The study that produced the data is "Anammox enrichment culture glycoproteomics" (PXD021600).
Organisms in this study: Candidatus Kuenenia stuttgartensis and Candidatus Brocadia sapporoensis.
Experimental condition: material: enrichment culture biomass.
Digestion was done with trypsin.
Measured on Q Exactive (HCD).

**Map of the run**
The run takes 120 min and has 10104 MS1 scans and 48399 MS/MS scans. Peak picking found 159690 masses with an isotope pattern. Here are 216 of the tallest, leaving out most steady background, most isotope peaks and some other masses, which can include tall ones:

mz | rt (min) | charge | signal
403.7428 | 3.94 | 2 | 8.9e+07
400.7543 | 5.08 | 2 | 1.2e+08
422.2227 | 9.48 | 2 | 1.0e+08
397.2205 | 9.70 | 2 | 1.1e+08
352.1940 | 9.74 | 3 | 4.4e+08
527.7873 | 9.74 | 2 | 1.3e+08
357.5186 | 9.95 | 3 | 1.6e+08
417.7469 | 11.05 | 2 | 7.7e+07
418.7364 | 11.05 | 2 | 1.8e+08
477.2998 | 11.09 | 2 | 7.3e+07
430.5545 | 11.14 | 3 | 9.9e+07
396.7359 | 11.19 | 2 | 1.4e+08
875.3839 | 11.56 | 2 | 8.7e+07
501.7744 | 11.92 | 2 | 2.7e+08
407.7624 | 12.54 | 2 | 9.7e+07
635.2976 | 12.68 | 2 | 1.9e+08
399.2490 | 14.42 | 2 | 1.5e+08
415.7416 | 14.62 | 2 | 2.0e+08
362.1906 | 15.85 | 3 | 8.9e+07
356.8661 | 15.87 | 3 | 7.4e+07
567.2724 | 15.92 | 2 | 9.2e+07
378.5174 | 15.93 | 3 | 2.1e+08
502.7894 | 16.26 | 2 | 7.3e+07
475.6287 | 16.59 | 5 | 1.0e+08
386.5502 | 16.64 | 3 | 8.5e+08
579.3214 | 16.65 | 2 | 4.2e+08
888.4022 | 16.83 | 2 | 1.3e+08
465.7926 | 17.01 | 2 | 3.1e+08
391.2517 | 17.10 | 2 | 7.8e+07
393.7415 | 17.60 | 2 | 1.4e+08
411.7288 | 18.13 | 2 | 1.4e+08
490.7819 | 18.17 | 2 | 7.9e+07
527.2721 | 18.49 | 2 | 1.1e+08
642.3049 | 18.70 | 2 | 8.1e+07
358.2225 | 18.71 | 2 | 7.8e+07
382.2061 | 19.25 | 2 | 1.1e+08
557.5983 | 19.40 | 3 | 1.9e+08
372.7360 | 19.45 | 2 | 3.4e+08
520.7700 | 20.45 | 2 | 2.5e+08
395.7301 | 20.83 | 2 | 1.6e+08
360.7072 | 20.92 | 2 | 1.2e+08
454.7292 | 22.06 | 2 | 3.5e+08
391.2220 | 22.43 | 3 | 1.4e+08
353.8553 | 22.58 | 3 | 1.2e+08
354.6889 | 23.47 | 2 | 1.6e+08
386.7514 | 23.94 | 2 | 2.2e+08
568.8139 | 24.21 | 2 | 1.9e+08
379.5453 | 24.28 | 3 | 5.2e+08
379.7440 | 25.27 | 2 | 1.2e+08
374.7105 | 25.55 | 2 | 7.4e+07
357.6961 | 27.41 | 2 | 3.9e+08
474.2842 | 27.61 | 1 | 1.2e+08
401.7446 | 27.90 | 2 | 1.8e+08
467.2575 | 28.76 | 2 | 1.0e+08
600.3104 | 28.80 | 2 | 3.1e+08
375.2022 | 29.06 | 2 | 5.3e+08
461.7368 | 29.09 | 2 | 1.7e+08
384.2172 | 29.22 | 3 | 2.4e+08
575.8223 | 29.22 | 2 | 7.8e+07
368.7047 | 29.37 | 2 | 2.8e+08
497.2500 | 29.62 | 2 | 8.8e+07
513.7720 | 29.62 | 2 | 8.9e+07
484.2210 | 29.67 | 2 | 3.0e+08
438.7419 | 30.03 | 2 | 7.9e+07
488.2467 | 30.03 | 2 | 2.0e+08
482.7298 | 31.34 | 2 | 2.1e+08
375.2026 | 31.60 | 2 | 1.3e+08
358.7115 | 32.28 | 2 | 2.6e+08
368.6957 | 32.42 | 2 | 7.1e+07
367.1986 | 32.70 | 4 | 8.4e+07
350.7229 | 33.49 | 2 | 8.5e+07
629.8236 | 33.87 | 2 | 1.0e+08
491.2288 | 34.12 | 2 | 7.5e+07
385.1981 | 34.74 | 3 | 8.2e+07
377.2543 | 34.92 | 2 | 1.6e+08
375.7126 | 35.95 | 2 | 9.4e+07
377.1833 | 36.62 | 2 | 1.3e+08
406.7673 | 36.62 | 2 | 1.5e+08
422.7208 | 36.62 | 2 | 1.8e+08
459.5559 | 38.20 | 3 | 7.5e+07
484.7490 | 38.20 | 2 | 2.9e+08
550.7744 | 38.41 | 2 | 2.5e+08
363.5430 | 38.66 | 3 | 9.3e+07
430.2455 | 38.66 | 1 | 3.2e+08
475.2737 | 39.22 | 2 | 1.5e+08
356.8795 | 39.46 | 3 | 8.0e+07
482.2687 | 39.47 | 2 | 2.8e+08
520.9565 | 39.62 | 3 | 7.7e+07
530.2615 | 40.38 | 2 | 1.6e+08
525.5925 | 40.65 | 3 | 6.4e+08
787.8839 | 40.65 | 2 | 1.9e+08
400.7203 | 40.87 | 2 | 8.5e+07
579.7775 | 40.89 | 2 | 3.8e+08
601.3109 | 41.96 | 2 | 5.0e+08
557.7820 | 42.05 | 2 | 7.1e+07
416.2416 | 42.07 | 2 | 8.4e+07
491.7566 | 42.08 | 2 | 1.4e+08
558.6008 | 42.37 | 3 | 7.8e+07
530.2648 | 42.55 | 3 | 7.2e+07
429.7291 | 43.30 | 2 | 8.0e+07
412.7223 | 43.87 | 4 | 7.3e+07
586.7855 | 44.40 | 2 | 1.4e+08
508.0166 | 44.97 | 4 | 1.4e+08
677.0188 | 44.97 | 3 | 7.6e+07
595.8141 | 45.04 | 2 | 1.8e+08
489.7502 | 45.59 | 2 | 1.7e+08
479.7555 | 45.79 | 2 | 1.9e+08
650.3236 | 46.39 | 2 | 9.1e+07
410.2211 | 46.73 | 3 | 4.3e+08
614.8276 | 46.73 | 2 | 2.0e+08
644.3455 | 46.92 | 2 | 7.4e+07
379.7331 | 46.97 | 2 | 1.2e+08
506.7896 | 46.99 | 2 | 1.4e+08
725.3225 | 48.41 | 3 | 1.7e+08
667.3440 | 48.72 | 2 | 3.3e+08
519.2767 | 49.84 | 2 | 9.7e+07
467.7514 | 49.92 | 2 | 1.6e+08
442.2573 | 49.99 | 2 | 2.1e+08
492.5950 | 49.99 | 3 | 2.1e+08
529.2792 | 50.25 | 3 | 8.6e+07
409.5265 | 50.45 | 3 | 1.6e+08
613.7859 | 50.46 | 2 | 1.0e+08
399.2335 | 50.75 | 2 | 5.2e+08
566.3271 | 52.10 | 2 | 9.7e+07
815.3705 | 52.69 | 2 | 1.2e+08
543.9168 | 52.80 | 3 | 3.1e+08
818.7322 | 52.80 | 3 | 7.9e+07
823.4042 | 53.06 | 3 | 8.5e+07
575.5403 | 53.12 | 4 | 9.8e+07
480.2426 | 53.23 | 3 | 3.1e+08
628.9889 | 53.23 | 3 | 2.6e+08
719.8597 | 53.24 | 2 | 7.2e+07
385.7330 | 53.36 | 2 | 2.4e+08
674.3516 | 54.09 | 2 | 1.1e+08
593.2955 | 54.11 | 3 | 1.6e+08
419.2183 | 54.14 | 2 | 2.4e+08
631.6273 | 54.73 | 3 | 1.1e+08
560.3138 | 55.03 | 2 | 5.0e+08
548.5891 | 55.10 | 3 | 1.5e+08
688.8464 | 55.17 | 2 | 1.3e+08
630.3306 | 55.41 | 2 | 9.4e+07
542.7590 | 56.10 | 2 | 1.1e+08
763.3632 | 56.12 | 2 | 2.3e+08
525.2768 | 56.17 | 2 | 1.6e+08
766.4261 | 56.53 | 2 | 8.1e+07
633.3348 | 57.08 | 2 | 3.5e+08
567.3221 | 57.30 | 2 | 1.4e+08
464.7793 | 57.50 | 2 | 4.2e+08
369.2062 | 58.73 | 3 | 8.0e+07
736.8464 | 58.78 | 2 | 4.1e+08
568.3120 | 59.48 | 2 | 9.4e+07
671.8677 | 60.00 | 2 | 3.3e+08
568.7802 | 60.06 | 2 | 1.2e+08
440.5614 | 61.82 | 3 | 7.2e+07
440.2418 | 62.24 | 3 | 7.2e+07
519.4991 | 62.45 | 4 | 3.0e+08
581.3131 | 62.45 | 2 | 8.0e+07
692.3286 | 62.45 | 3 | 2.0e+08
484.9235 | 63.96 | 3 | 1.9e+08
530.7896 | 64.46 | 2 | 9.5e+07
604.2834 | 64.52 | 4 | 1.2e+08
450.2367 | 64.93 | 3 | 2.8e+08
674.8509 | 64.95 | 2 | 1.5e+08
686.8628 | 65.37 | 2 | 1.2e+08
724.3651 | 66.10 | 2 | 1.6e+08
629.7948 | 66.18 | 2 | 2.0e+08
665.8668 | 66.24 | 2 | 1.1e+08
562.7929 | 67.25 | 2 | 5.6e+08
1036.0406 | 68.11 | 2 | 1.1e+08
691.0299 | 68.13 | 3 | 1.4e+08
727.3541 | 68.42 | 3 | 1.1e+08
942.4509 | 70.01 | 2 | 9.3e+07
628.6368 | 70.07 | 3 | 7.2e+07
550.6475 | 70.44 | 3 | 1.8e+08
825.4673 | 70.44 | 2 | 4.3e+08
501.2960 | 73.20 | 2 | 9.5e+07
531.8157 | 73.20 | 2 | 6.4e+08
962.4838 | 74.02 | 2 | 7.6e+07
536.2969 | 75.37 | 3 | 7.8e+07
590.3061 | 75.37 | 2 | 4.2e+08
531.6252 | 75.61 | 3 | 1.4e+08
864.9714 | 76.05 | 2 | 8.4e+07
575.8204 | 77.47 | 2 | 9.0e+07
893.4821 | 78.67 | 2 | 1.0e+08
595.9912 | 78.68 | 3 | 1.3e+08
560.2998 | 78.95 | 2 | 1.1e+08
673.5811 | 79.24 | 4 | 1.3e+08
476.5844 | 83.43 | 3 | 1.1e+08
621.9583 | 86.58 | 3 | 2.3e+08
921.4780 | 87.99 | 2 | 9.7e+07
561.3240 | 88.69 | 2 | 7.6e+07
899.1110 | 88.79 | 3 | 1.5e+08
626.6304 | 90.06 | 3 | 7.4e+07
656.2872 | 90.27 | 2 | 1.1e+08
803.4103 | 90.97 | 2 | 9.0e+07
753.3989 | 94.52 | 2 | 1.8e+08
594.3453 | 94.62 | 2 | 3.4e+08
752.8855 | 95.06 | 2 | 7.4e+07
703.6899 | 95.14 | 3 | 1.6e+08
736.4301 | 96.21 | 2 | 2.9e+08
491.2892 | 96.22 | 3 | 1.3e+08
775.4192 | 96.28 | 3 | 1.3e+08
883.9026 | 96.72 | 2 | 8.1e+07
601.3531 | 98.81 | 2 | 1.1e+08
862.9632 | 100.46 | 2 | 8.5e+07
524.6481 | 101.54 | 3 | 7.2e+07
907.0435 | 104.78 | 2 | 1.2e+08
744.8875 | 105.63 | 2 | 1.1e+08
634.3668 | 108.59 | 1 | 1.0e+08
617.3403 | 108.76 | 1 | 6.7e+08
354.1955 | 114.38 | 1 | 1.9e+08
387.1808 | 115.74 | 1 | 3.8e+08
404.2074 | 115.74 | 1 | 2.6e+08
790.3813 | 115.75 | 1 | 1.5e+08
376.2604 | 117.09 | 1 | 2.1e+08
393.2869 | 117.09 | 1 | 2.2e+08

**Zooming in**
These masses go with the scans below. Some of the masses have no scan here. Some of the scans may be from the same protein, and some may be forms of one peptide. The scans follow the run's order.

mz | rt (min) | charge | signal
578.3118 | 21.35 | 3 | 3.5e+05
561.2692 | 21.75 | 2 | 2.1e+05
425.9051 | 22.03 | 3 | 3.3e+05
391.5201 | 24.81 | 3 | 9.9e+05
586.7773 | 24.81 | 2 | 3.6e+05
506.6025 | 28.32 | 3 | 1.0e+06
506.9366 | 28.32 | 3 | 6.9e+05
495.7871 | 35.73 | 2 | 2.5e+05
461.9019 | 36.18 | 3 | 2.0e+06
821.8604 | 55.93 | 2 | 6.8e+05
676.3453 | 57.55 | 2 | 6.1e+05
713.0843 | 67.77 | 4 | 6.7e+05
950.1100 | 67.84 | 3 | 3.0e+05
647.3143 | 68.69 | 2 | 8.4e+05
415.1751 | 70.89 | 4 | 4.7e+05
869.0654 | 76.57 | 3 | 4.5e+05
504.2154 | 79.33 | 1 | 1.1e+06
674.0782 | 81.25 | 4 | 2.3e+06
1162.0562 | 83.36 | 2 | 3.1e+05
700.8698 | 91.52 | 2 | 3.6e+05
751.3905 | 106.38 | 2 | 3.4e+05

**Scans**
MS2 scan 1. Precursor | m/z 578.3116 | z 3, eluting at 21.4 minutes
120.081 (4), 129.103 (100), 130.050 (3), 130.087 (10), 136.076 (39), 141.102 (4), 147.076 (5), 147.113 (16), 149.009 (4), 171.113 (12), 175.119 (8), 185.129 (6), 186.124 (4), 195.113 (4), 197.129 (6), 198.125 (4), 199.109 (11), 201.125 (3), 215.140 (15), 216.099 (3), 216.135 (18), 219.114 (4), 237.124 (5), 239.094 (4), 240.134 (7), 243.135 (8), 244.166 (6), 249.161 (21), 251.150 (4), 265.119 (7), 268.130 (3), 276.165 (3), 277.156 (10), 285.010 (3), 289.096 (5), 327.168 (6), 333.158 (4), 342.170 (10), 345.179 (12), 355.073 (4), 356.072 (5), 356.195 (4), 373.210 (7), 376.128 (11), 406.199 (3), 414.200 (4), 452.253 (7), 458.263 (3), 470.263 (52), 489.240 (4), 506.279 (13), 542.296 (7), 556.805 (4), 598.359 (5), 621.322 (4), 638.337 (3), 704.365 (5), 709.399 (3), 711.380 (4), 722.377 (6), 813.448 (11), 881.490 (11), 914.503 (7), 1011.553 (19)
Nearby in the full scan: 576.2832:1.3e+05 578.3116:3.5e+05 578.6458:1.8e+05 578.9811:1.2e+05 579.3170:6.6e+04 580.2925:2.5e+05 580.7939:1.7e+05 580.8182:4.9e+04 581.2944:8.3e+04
First choice: SKEIYTPTSQKPPEK
Posterior probability: 99%
Matched peaks:
- y1-H2O, 129.103
- y4, 470.263
- imm. Y, 136.076
- int(IY-CO), 249.161
- y9, 1011.553
- b2, 216.135
- y1, 147.113
- int(EI-CO), 215.140
- y9++, 506.279
- b3, 345.179
- y7, 813.448
- b2-NH3, 199.109
- int(IY), 277.156
- y1-NH3, 130.087
- int(EI), 243.135
- y8, 914.503
- int(YT), 265.119
- y3, 373.210
- y4-H2O, 452.253
- int(PTSQK), 542.296
- b3-H2O, 327.168
- b6, 722.377
- y5, 598.359
- b6-H2O, 704.365
- int(YT-CO), 237.124
- b5, 621.322
- int(PTSQ), 414.200
- int(PP), 195.113
- y10++, 556.805
- b2-H2O, 198.125
- y6-NH3, 709.399
- b4, 458.263
- int(SQ), 216.099
- int(EIY), 406.199
- y11++, 638.337

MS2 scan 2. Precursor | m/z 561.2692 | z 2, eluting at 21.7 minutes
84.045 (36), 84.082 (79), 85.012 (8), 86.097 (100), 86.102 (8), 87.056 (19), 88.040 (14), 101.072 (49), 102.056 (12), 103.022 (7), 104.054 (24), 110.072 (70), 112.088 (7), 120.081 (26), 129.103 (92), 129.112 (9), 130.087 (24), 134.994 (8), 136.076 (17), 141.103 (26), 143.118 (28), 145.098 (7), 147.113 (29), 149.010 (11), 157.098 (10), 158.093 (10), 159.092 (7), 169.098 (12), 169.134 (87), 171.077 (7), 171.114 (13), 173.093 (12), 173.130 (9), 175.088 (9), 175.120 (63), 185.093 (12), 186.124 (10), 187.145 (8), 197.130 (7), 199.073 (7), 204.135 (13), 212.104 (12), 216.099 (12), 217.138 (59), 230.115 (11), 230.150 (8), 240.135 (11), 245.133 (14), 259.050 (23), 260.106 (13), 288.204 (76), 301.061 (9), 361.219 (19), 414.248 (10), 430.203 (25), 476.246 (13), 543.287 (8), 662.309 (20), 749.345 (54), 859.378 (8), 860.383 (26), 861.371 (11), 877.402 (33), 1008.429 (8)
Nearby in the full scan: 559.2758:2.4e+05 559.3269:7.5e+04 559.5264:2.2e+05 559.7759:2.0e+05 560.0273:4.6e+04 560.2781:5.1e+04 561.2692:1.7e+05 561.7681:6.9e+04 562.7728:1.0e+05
First choice: LMQSGEDSVR
Posterior probability: 99%
Matched peaks:
- imm. L/I, 86.097
- y1, 175.120
- a2, 217.138
- y7, 749.345
- imm. Q, 101.072
- imm. E-H2O, 84.045
- y8, 877.402
- y8-NH3, 860.383
- y8-H2O++, 430.203
- imm. M, 104.054
- y6, 662.309
- y3, 361.219
- imm. D, 88.040
- b2, 245.133
- y4, 476.246
- imm. E, 102.056
- y1-NH3, 158.093
- imm. R, 129.112
- y9, 1008.429
- y8-H2O, 859.378
- imm. R-NH3, 112.088

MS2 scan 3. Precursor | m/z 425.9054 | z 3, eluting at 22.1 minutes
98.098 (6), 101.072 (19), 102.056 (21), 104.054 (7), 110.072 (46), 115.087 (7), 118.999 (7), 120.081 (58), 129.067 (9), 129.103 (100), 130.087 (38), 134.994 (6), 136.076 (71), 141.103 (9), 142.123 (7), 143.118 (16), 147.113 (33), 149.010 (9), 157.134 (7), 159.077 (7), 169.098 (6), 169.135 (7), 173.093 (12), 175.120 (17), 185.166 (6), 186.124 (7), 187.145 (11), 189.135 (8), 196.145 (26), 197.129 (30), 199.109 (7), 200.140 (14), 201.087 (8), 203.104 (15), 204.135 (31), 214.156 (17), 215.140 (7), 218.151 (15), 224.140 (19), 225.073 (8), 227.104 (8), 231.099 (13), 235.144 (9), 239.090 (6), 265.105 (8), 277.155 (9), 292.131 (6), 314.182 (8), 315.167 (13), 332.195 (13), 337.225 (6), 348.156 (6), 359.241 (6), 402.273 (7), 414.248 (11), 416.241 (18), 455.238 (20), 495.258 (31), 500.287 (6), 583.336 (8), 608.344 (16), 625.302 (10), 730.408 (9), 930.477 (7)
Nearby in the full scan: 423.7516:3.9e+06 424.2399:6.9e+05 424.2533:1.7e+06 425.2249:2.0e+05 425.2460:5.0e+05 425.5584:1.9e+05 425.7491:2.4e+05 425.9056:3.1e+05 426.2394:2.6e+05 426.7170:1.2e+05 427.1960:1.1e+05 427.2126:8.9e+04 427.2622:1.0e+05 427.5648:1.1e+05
First choice: KKDPEFEALAK
Posterior probability: 99%
Matched peaks:
- b2++, 129.103
- imm. F, 120.081
- y1-NH3, 130.087
- y1, 147.113
- imm. E, 102.056
- y2, 218.151
- y2-H2O, 200.140
- b4++, 235.144
- y4, 402.273
- int(FEA), 348.156

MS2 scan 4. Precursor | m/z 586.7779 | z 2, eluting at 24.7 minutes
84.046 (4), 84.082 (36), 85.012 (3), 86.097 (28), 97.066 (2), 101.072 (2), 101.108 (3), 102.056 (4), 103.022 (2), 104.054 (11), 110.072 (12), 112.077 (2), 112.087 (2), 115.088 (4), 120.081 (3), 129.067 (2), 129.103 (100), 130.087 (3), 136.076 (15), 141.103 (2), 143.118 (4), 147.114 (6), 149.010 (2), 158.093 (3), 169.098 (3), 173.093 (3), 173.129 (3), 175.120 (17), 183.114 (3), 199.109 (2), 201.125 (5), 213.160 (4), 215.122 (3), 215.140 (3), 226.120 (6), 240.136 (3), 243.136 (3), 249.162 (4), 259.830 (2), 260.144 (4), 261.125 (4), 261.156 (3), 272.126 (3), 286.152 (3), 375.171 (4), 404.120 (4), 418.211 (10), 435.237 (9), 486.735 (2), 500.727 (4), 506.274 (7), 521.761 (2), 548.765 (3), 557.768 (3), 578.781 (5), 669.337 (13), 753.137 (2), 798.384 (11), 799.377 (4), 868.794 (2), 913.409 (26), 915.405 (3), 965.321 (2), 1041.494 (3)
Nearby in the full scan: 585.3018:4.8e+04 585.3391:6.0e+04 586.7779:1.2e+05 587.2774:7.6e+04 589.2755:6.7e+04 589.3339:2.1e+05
First choice: MKDEYAPYR
Posterior probability: 99%
Matched peaks:
- imm. K-NH3, 84.082
- y7, 913.409
- y1, 175.120
- imm. Y, 136.076
- y5, 669.337
- imm. M, 104.054
- y6, 798.384
- y3-NH3, 418.211
- y3, 435.237
- y4, 506.274
- imm. E, 102.056
- b2, 260.144
- imm. E-H2O, 84.046
- b3, 375.171
- y8, 1041.494
- y1-NH3, 158.093
- imm. K, 101.108
- imm. R-NH3, 112.087

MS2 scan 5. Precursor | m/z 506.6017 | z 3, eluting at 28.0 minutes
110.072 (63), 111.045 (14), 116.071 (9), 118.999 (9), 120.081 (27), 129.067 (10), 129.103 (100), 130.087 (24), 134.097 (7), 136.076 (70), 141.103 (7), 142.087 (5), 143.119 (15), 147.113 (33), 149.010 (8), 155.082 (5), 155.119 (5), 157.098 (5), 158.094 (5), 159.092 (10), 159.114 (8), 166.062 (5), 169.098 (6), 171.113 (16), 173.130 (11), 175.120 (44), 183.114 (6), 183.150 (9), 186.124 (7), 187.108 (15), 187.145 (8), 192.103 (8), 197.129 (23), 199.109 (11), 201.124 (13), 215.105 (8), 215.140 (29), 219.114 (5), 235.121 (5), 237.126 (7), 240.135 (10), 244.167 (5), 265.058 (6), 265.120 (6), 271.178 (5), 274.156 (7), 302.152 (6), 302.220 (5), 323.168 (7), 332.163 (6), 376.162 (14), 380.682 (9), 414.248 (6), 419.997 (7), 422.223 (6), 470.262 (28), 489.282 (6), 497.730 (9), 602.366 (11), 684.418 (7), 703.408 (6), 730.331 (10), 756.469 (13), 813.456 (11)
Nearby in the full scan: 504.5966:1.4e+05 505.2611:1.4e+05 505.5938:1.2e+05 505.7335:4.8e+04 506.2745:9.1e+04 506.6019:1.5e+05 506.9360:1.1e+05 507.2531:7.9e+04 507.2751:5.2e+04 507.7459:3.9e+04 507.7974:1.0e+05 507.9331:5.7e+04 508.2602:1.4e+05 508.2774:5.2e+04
Relative to scan 1, the neutral mass is about 215.13 Da lighter. Shared peaks include scan 1's y1, y4 and y7.
First choice: EIYTPTSQKPPEK
Posterior probability: 60%
Runners-up: other (40%)
Matched peaks:
- y1-H2O, 129.103
- imm. Y, 136.076
- y1, 147.113
- a2, 215.140
- y4, 470.262
- y1-NH3, 130.087
- y3++, 187.108
- y7, 813.456

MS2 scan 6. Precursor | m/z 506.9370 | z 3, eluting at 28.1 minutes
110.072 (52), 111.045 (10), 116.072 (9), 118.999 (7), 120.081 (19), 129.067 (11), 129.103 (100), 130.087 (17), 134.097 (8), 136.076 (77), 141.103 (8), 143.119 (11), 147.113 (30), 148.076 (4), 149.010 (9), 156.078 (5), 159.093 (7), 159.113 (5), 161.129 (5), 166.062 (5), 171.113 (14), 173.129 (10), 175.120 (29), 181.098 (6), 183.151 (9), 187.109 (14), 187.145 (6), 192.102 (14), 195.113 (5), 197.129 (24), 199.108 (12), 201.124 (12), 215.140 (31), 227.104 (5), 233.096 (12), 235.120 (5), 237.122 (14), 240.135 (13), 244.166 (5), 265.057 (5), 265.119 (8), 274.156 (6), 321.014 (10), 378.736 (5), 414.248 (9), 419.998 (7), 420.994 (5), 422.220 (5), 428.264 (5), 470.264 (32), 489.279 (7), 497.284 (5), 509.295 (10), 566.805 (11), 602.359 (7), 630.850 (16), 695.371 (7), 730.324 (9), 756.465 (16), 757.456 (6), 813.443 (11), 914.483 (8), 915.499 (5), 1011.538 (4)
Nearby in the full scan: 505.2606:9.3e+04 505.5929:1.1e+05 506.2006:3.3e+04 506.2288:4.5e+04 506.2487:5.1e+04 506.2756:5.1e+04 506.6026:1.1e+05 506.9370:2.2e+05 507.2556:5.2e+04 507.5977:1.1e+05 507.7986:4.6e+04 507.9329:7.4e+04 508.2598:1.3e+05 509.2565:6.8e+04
First choice: EIYTPTSQKPPEK selected as M+1
Posterior probability: 99%
Matched peaks:
- y1-H2O, 129.103
- imm. Y, 136.076
- y4, 470.264
- a2, 215.140
- y1, 147.113
- y1-NH3, 130.087
- y3++, 187.109
- y7, 813.443
- y8, 914.483
- y9, 1011.538

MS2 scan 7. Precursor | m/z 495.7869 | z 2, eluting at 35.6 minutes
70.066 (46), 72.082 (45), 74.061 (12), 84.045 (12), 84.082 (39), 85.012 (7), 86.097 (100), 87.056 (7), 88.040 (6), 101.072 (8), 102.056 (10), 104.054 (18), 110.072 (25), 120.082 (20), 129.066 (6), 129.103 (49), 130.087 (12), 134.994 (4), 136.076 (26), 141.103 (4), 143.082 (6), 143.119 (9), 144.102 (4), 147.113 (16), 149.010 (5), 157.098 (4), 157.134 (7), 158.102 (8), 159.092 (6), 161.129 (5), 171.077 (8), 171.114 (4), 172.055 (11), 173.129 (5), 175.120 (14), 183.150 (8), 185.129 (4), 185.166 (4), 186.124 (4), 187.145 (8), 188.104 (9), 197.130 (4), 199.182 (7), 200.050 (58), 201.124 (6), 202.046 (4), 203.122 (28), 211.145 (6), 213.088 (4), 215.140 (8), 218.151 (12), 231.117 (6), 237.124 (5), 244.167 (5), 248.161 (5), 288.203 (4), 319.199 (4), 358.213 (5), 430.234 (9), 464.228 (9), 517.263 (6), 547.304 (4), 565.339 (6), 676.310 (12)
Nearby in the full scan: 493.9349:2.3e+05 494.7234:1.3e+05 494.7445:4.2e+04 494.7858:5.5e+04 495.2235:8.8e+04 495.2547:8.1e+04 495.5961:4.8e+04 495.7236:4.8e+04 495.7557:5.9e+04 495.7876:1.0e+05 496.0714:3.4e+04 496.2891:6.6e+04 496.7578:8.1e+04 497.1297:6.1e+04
First choice: NTPIFVATK
Posterior probability: 95%
Matched peaks:
- imm. L/I, 86.097
- y1-H2O, 129.103
- imm. P, 70.066
- imm. V, 72.082
- imm. K-NH3, 84.082
- imm. F, 120.082
- y1, 147.113
- y1-NH3, 130.087
- imm. T, 74.061
- a2, 188.104
- a1, 87.056
- y5, 565.339
- y4-NH3++, 201.124
- int(PIF), 358.213
- y2, 248.161
- y3, 319.199

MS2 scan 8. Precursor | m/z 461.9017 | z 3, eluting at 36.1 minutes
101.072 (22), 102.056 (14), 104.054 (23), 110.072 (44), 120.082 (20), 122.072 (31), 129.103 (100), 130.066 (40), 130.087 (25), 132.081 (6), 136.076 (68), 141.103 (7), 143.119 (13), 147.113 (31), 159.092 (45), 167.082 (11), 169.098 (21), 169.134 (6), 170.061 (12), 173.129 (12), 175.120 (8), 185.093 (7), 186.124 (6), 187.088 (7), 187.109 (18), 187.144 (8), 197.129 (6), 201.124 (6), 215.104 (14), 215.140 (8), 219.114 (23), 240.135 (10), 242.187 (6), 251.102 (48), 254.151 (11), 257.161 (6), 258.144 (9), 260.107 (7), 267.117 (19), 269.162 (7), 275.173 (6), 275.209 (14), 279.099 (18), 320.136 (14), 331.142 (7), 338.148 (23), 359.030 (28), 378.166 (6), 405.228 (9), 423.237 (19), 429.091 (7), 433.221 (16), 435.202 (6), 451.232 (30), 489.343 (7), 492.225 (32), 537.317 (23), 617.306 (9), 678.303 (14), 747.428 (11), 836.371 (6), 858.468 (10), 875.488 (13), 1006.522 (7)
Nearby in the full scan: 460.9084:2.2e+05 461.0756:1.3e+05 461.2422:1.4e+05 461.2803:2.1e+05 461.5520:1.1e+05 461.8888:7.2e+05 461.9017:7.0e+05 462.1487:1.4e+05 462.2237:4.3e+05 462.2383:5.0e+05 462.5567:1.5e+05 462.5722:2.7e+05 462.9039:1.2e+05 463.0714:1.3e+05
First choice: VDYMQEETLKK
Posterior probability: 99%
Matched peaks:
- y1-H2O, 129.103
- imm. Y, 136.076
- y1, 147.113
- y1-NH3, 130.087
- imm. M, 104.054
- imm. Q, 101.072
- a2, 187.109
- b2, 215.104
- imm. E, 102.056
- y2, 275.209
- y7, 875.488
- y6, 747.428
- y7-NH3, 858.468
- y4, 489.343
- y8, 1006.522
- b3, 378.166

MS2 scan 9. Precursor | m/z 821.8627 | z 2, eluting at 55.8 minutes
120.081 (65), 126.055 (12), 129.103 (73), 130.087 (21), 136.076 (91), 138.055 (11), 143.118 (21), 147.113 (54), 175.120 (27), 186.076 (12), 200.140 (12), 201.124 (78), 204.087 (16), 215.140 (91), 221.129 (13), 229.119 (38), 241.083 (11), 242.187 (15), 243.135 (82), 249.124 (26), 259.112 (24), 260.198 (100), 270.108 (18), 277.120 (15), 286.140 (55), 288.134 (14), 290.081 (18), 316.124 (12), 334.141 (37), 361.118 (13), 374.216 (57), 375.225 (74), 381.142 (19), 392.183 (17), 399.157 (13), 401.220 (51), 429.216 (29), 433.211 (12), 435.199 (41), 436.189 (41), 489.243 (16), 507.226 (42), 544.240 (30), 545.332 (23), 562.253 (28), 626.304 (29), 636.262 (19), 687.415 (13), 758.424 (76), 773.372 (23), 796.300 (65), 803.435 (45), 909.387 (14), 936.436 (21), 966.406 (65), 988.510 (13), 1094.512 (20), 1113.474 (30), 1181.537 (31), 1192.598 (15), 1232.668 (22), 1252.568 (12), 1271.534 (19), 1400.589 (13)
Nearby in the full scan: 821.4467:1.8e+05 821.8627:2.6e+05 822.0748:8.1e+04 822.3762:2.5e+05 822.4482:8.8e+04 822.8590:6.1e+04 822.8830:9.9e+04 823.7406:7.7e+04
First choice: IEEGTFGIC(cam)EAC(cam)EK
Posterior probability: 99%
Matched peaks:
- a2, 215.140
- b2, 243.135
- y1-H2O, 129.103
- y8, 966.406
- y6, 796.300
- imm. F, 120.081
- y1, 147.113
- y4, 507.226
- y3, 436.189
- y9, 1113.474
- y1-NH3, 130.087
- y11, 1271.534
- y7, 909.387
- int(C(cam)EA), 361.118
- y12, 1400.589

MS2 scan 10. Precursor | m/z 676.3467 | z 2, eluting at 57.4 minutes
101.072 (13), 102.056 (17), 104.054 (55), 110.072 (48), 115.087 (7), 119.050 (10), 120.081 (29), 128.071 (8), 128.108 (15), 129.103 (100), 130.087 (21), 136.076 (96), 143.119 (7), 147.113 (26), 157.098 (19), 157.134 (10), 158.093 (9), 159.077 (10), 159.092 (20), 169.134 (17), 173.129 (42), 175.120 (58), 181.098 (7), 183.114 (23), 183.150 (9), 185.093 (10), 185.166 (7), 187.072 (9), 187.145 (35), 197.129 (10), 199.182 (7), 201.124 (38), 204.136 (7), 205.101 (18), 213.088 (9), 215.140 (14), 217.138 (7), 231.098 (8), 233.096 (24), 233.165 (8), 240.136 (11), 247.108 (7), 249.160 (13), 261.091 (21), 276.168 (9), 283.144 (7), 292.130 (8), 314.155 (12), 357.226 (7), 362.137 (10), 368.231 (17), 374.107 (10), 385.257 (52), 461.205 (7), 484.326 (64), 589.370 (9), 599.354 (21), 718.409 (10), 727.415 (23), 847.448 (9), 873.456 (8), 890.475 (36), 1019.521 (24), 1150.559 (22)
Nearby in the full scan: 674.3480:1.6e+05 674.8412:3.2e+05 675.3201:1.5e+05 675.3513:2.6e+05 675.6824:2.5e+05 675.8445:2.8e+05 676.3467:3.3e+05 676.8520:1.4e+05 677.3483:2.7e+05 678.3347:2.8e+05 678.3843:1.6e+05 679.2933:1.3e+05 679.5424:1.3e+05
First choice: VTMEYQDVPIR selected as M+1
Posterior probability: 99%
Matched peaks:
- imm. Y, 136.076
- y4, 484.326
- y1, 175.120
- imm. M, 104.054
- y3, 385.257
- a2, 173.129
- b2, 201.124
- y7, 890.475
- int(TM), 233.096
- y8, 1019.521
- b2-H2O, 183.114
- y6, 727.415
- y9, 1150.559
- int(ME), 261.091
- y5, 599.354
- int(TM-CO), 205.101
- imm. E, 102.056
- y3-NH3, 368.231
- int(VP-CO), 169.134
- imm. Q, 101.072
- b3-H2O, 314.155
- int(VP), 197.129
- int(TME), 362.137
- y1-NH3, 158.093
- int(YQ), 292.130
- y7-NH3, 873.456
- b4, 461.205

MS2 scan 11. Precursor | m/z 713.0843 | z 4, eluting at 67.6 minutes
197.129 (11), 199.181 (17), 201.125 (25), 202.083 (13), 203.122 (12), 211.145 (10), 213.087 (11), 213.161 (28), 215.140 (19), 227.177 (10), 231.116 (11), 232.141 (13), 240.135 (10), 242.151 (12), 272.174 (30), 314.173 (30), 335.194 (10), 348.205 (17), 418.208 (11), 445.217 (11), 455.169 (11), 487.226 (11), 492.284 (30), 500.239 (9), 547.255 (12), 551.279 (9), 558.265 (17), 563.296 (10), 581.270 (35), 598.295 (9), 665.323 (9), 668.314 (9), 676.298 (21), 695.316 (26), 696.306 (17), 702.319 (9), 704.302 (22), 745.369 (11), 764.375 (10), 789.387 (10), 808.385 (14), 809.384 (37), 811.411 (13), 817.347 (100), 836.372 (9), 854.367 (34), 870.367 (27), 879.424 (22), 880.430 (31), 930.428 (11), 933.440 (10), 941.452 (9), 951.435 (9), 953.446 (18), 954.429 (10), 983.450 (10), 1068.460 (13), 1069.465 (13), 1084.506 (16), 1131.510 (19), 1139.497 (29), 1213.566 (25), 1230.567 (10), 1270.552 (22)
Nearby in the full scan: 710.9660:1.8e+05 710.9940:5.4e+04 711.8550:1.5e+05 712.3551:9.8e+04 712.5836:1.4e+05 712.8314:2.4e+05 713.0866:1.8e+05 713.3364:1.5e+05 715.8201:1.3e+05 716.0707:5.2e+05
First choice: SRQDASGDLSNVPIHMADVGTDNYER selected as M+2
Posterior probability: 99%
Matched peaks:
- b8, 817.347
- y14++, 809.384
- y4, 581.270
- y7, 854.367
- y10, 1139.497
- int(LS), 201.125
- b12-NH3, 1213.566
- y11, 1270.552
- y12++, 704.302
- b11, 1131.510
- y8, 953.446
- b5, 558.265
- int(PIH), 348.205
- y5, 696.306
- int(SN), 202.083
- y9 isotope, 1069.465
- y9, 1068.460
- int(VP), 197.129
- b4, 487.226
- b9, 930.428
- int(HMAD), 455.169
- b15++, 789.387
- int(PI), 211.145
- b12, 1230.567
- b19+++, 665.323
- b7, 702.319

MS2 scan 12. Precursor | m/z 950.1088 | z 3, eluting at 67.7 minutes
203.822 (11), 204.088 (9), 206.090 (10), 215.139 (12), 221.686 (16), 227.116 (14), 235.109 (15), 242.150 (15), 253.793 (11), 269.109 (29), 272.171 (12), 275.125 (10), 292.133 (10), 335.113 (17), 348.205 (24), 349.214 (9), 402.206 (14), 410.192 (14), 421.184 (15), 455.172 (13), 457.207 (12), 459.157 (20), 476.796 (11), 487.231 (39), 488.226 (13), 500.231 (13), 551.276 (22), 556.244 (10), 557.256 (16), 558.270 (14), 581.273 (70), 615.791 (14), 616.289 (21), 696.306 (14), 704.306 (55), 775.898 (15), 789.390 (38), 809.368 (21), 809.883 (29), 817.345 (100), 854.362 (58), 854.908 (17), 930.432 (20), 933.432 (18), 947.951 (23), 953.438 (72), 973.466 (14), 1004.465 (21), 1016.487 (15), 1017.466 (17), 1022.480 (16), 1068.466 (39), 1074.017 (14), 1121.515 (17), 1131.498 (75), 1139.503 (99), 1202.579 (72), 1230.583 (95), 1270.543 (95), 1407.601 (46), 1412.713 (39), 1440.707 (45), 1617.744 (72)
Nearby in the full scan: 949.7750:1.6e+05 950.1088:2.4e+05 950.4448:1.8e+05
First choice: SRQDASGDLSNVPIHMADVGTDNYER selected as M+1
Posterior probability: 99%
Matched peaks:
- b8, 817.345
- y10, 1139.503
- y11, 1270.543
- b12, 1230.583
- b11, 1131.498
- a12, 1202.579
- y8, 953.438
- y14, 1617.744
- y4, 581.273
- y7, 854.362
- y12++, 704.306
- y12, 1407.601
- b14, 1440.707
- b4, 487.231
- y9, 1068.466
- a14, 1412.713
- b15++, 789.390
- int(HM), 269.109
- int(PIH), 348.205
- b18++, 947.951
- b12++ isotope, 616.289
- y14++, 809.368
- b9, 930.432
- b16++, 854.908
- b10, 1017.466
- b11-H2O++, 557.256
- b4-H2O++, 235.109
- b12++, 615.791
- b2-NH3, 227.116
- y5, 696.306
- b5, 558.270
- int(HMAD), 455.172
- b10-H2O++, 500.231
- b9-NH3++, 457.207

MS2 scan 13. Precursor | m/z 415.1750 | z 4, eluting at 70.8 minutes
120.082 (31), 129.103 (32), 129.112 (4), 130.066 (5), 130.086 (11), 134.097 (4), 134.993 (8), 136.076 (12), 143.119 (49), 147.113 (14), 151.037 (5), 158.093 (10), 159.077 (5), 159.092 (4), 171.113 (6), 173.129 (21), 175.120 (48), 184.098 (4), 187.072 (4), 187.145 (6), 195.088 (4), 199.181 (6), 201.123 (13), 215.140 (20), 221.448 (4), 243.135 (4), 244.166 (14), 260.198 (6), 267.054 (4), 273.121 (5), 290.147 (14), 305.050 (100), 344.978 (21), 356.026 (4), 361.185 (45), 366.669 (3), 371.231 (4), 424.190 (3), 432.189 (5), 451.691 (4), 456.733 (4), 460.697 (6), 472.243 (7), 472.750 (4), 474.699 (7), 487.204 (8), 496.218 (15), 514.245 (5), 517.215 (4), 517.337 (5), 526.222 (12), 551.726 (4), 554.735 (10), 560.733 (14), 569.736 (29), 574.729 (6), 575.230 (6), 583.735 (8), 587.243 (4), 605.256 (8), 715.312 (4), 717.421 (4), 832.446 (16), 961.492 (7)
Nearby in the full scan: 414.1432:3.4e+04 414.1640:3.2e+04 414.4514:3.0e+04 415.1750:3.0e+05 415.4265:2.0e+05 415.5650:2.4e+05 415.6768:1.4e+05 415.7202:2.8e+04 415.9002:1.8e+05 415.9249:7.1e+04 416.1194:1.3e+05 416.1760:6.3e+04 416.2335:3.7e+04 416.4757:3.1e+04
First choice: no confident match

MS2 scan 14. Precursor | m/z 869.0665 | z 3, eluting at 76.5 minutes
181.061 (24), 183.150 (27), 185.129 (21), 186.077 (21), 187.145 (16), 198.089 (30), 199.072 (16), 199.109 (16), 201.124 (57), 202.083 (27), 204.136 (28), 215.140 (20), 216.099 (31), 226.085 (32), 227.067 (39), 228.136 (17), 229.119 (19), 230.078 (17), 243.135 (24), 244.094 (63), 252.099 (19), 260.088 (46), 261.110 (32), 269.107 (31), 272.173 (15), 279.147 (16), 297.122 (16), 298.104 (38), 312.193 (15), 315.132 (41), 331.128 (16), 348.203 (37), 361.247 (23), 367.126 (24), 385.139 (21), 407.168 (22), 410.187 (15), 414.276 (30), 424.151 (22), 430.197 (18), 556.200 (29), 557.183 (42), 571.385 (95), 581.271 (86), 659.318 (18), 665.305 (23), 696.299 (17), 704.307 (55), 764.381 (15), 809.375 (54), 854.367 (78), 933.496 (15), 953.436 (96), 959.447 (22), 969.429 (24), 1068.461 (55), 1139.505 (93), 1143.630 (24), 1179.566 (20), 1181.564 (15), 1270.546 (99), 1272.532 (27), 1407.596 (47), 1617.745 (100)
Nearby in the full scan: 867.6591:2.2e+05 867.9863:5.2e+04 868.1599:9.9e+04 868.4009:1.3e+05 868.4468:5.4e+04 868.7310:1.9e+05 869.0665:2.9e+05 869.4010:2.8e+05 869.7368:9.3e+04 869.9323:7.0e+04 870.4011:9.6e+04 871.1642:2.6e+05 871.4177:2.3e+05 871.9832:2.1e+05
First choice: QDASGDLSNVPIHMADVGTDNYER selected as M+1
Posterior probability: 99%
Matched peaks:
- y14, 1617.745
- y11, 1270.546
- y8, 953.436
- y10, 1139.505
- y4, 581.271
- y7, 854.367
- b2, 244.094
- int(LS), 201.124
- y9, 1068.461
- y12++, 704.307
- y14++, 809.375
- y12, 1407.596
- int(SGD), 260.088
- b6-NH3, 557.183
- b3, 315.132
- b2-NH3, 227.067
- b3-NH3, 298.104
- int(PIH), 348.203
- b2-H2O, 226.085
- a2, 216.099
- int(HM), 269.107
- b6-H2O, 556.200
- int(SN), 202.083
- b10-H2O, 969.429
- y17++, 959.447
- b4-NH3, 385.139
- b12-H2O, 1179.566
- int(DL), 229.119
- int(DLSN), 430.197
- b13-NH3++, 659.318
- y5, 696.299
- int(DN), 230.078
- b3-H2O, 297.122
- int(TDN), 331.128

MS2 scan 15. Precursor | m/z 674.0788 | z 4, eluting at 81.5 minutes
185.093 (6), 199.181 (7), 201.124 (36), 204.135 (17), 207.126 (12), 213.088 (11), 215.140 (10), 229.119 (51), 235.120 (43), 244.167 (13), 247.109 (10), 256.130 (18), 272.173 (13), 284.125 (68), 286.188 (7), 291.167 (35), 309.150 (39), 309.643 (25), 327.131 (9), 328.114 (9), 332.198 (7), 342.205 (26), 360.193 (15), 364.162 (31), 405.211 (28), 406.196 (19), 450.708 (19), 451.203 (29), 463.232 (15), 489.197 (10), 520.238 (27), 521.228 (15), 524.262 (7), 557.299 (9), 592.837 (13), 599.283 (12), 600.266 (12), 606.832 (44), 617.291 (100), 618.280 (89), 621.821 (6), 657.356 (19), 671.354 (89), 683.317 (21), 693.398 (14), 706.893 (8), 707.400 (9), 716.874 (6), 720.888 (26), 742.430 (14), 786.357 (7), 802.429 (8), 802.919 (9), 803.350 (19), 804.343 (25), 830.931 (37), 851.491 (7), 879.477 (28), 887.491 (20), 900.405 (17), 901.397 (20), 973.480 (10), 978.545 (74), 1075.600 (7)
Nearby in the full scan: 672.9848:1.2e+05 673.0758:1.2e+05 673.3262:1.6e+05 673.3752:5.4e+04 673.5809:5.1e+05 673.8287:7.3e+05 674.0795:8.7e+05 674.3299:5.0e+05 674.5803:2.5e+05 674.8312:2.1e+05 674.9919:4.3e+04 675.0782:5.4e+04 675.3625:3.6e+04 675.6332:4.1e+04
First choice: not identified

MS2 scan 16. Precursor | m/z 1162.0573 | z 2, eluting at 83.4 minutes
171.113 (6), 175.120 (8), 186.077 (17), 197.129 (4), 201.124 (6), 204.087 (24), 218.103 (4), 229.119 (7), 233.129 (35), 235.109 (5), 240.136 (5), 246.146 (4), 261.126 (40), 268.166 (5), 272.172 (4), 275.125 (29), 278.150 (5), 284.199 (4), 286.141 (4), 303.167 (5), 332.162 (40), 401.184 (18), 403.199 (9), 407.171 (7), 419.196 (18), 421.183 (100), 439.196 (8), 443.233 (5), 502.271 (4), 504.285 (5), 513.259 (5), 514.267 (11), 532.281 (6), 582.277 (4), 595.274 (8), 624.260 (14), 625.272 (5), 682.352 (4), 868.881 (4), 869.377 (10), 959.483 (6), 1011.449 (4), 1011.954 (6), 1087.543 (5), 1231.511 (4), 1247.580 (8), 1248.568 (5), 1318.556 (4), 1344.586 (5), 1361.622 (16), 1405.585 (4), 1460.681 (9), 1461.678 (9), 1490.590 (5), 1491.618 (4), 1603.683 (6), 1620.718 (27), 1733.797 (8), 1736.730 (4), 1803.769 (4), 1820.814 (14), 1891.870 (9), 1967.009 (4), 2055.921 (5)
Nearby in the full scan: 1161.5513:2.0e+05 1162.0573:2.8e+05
First choice: AVPYASLC(cam)VNC(cam)QREEELGNI selected as M+1
Posterior probability: 99%
Matched peaks:
- int(PYA), 332.162
- y13, 1620.718
- int(PYAS), 419.196
- y11, 1361.622
- y15, 1820.814
- y16, 1891.870
- y12 isotope, 1461.678
- y12, 1460.681
- y14, 1733.797
- y10, 1247.580
- y2-NH3, 229.119
- int(PYASL), 532.281
- y13-NH3, 1603.683
- y8, 959.483
- b2, 171.113
- y9, 1087.543
- y11-NH3, 1344.586
- b3, 268.166
- y3, 303.167
- b5, 502.271
- y3-NH3, 286.141
- y2, 246.146

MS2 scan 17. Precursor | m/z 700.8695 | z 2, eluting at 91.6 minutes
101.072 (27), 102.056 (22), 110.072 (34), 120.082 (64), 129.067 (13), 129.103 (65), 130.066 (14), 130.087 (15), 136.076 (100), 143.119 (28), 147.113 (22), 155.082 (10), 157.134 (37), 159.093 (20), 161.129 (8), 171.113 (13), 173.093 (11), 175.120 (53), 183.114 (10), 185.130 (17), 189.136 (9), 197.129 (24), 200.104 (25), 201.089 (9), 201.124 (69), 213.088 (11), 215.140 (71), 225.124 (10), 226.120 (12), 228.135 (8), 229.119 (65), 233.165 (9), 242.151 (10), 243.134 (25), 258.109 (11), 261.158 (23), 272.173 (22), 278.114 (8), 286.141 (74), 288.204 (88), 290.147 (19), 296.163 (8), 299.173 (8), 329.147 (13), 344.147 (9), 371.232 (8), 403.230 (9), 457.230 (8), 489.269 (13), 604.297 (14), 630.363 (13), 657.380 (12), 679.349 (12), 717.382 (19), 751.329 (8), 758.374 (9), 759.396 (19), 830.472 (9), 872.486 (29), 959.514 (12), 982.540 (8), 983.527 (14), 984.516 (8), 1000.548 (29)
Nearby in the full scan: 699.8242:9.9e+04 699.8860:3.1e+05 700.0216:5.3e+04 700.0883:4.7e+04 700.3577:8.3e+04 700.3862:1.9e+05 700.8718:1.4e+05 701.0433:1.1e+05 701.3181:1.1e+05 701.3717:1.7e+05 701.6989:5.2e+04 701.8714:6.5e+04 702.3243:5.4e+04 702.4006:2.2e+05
First choice: EIAQEILDDLNK
Posterior probability: 99%
Matched peaks:
- a2, 215.140
- y1-H2O, 129.103
- imm. Q, 101.072
- b2, 243.134
- y2, 261.158
- y1, 147.113
- a1, 102.056
- y6, 717.382
- y1-NH3, 130.087
- y5, 604.297
- y4, 489.269
- y8, 959.514
- b2-H2O, 225.124
- y7, 830.472
- b3-H2O, 296.163
Another precursor seems to contribute: DLGIQLENIDIR, charge 2, m/z 699.89; its peaks: y1 175.120, b2 229.119, b3 286.141, y2 288.204, y3 403.230, y5 630.363, y7 872.486, y8 1000.548

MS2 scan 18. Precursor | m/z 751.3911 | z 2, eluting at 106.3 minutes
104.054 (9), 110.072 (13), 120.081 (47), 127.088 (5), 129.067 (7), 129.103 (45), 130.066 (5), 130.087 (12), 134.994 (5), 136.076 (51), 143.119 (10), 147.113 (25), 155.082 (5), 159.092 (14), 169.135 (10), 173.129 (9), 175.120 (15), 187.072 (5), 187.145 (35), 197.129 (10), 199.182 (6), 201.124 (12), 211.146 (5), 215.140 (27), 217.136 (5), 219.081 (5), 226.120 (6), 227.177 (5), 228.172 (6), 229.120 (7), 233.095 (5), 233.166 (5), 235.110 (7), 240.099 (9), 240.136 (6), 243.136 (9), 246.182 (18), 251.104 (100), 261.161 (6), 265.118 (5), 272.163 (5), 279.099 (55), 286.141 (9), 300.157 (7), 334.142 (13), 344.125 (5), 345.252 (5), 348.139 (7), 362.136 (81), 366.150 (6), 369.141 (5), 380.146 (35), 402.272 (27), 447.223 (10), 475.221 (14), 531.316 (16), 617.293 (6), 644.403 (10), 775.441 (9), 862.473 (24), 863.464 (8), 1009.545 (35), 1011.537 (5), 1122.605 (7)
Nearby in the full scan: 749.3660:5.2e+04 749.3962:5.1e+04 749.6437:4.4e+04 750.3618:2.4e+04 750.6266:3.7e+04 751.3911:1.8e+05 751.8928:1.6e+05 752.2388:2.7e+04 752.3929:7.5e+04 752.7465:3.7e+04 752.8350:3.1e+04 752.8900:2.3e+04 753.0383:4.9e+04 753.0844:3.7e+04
First choice: DYTIFSMIEGVVK
Posterior probability: 99%
Matched peaks:
- a2, 251.104
- b3-H2O, 362.136
- b2, 279.099
- imm. Y, 136.076
- imm. F, 120.081
- y1-H2O, 129.103
- int(TI-CO), 187.145
- y9, 1009.545
- b3, 380.146
- y4, 402.272
- int(TI), 215.140
- y1, 147.113
- y8, 862.473
- y2, 246.182
- y5, 531.316
- b4-H2O, 475.221
- y1-NH3, 130.087
- y6, 644.403
- int(TI-H2O), 197.129
- imm. M, 104.054
- y7, 775.441
- int(EGV), 286.141
- int(IE), 243.136
- int(FSM-H2O), 348.139
- int(IEG), 300.157
- int(FS), 235.110
- int(FSM), 366.150
- y2-H2O, 228.172
- int(IF), 261.161
- int(IF-CO), 233.166
- int(EG), 187.072
- int(YT), 265.118
- y3, 345.252
- int(SM), 219.081

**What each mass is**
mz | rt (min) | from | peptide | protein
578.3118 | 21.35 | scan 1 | SKEIYTPTSQKPPEK | HEAT repeat domain-containing protein (Q1Q012)
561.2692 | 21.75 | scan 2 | LMQSGEDSVR | dksA
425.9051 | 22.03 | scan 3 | KKDPEFEALAK | HEAT repeat domain-containing protein (Q1Q012)
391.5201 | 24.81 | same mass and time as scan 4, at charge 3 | MKDEYAPYR | dksA
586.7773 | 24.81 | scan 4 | MKDEYAPYR | dksA
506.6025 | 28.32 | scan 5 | EIYTPTSQKPPEK (uncertain) | HEAT repeat domain-containing protein (Q1Q012), if the peptide is right
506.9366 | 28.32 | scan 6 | EIYTPTSQKPPEK selected as M+1 | HEAT repeat domain-containing protein (Q1Q012)
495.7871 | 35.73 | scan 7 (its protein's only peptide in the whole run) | NTPIFVATK | BFN domain-containing protein (A0A1V6LXM8) (rests on one peptide)
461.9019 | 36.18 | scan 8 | VDYMQEETLKK | dksA
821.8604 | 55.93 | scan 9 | IEEGTFGIC(cam)EAC(cam)EK | dksA
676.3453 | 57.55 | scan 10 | VTMEYQDVPIR selected as M+1 | HEAT repeat domain-containing protein (Q1Q012)
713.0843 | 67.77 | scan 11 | SRQDASGDLSNVPIHMADVGTDNYER selected as M+2 | dksA
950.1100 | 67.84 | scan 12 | SRQDASGDLSNVPIHMADVGTDNYER selected as M+1 | dksA
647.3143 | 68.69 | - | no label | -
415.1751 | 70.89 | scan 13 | no label | -
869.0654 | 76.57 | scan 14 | QDASGDLSNVPIHMADVGTDNYER selected as M+1 | dksA
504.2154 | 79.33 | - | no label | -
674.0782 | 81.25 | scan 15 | no label | -
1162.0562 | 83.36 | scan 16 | AVPYASLC(cam)VNC(cam)QREEELGNI selected as M+1 | dksA
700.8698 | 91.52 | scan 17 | EIAQEILDDLNK | HEAT repeat domain-containing protein (Q1Q012)
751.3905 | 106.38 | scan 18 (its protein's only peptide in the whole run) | DYTIFSMIEGVVK | rpmA (rests on one peptide)

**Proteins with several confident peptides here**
- Scans 1, 3, 6, 10 and 17: 5 peptides of HEAT repeat domain-containing protein (KsCSTR_05620, Q1Q012, Kuenenia stuttgartiensis). These scans cover residues 87-97, 131-145, 155-165 and 274-285 of its 285 residues. Scan 5 may belong here too.
- Scans 2, 4, 8, 9, 11, 12, 14 and 16: 7 peptides of Similar to DnaK suppressor protein (dksA, Q1Q506, Kuenenia stuttgartiensis). These scans cover residues 17-25, 39-75, 81-90, 99-112 and 121-140 of its 140 residues.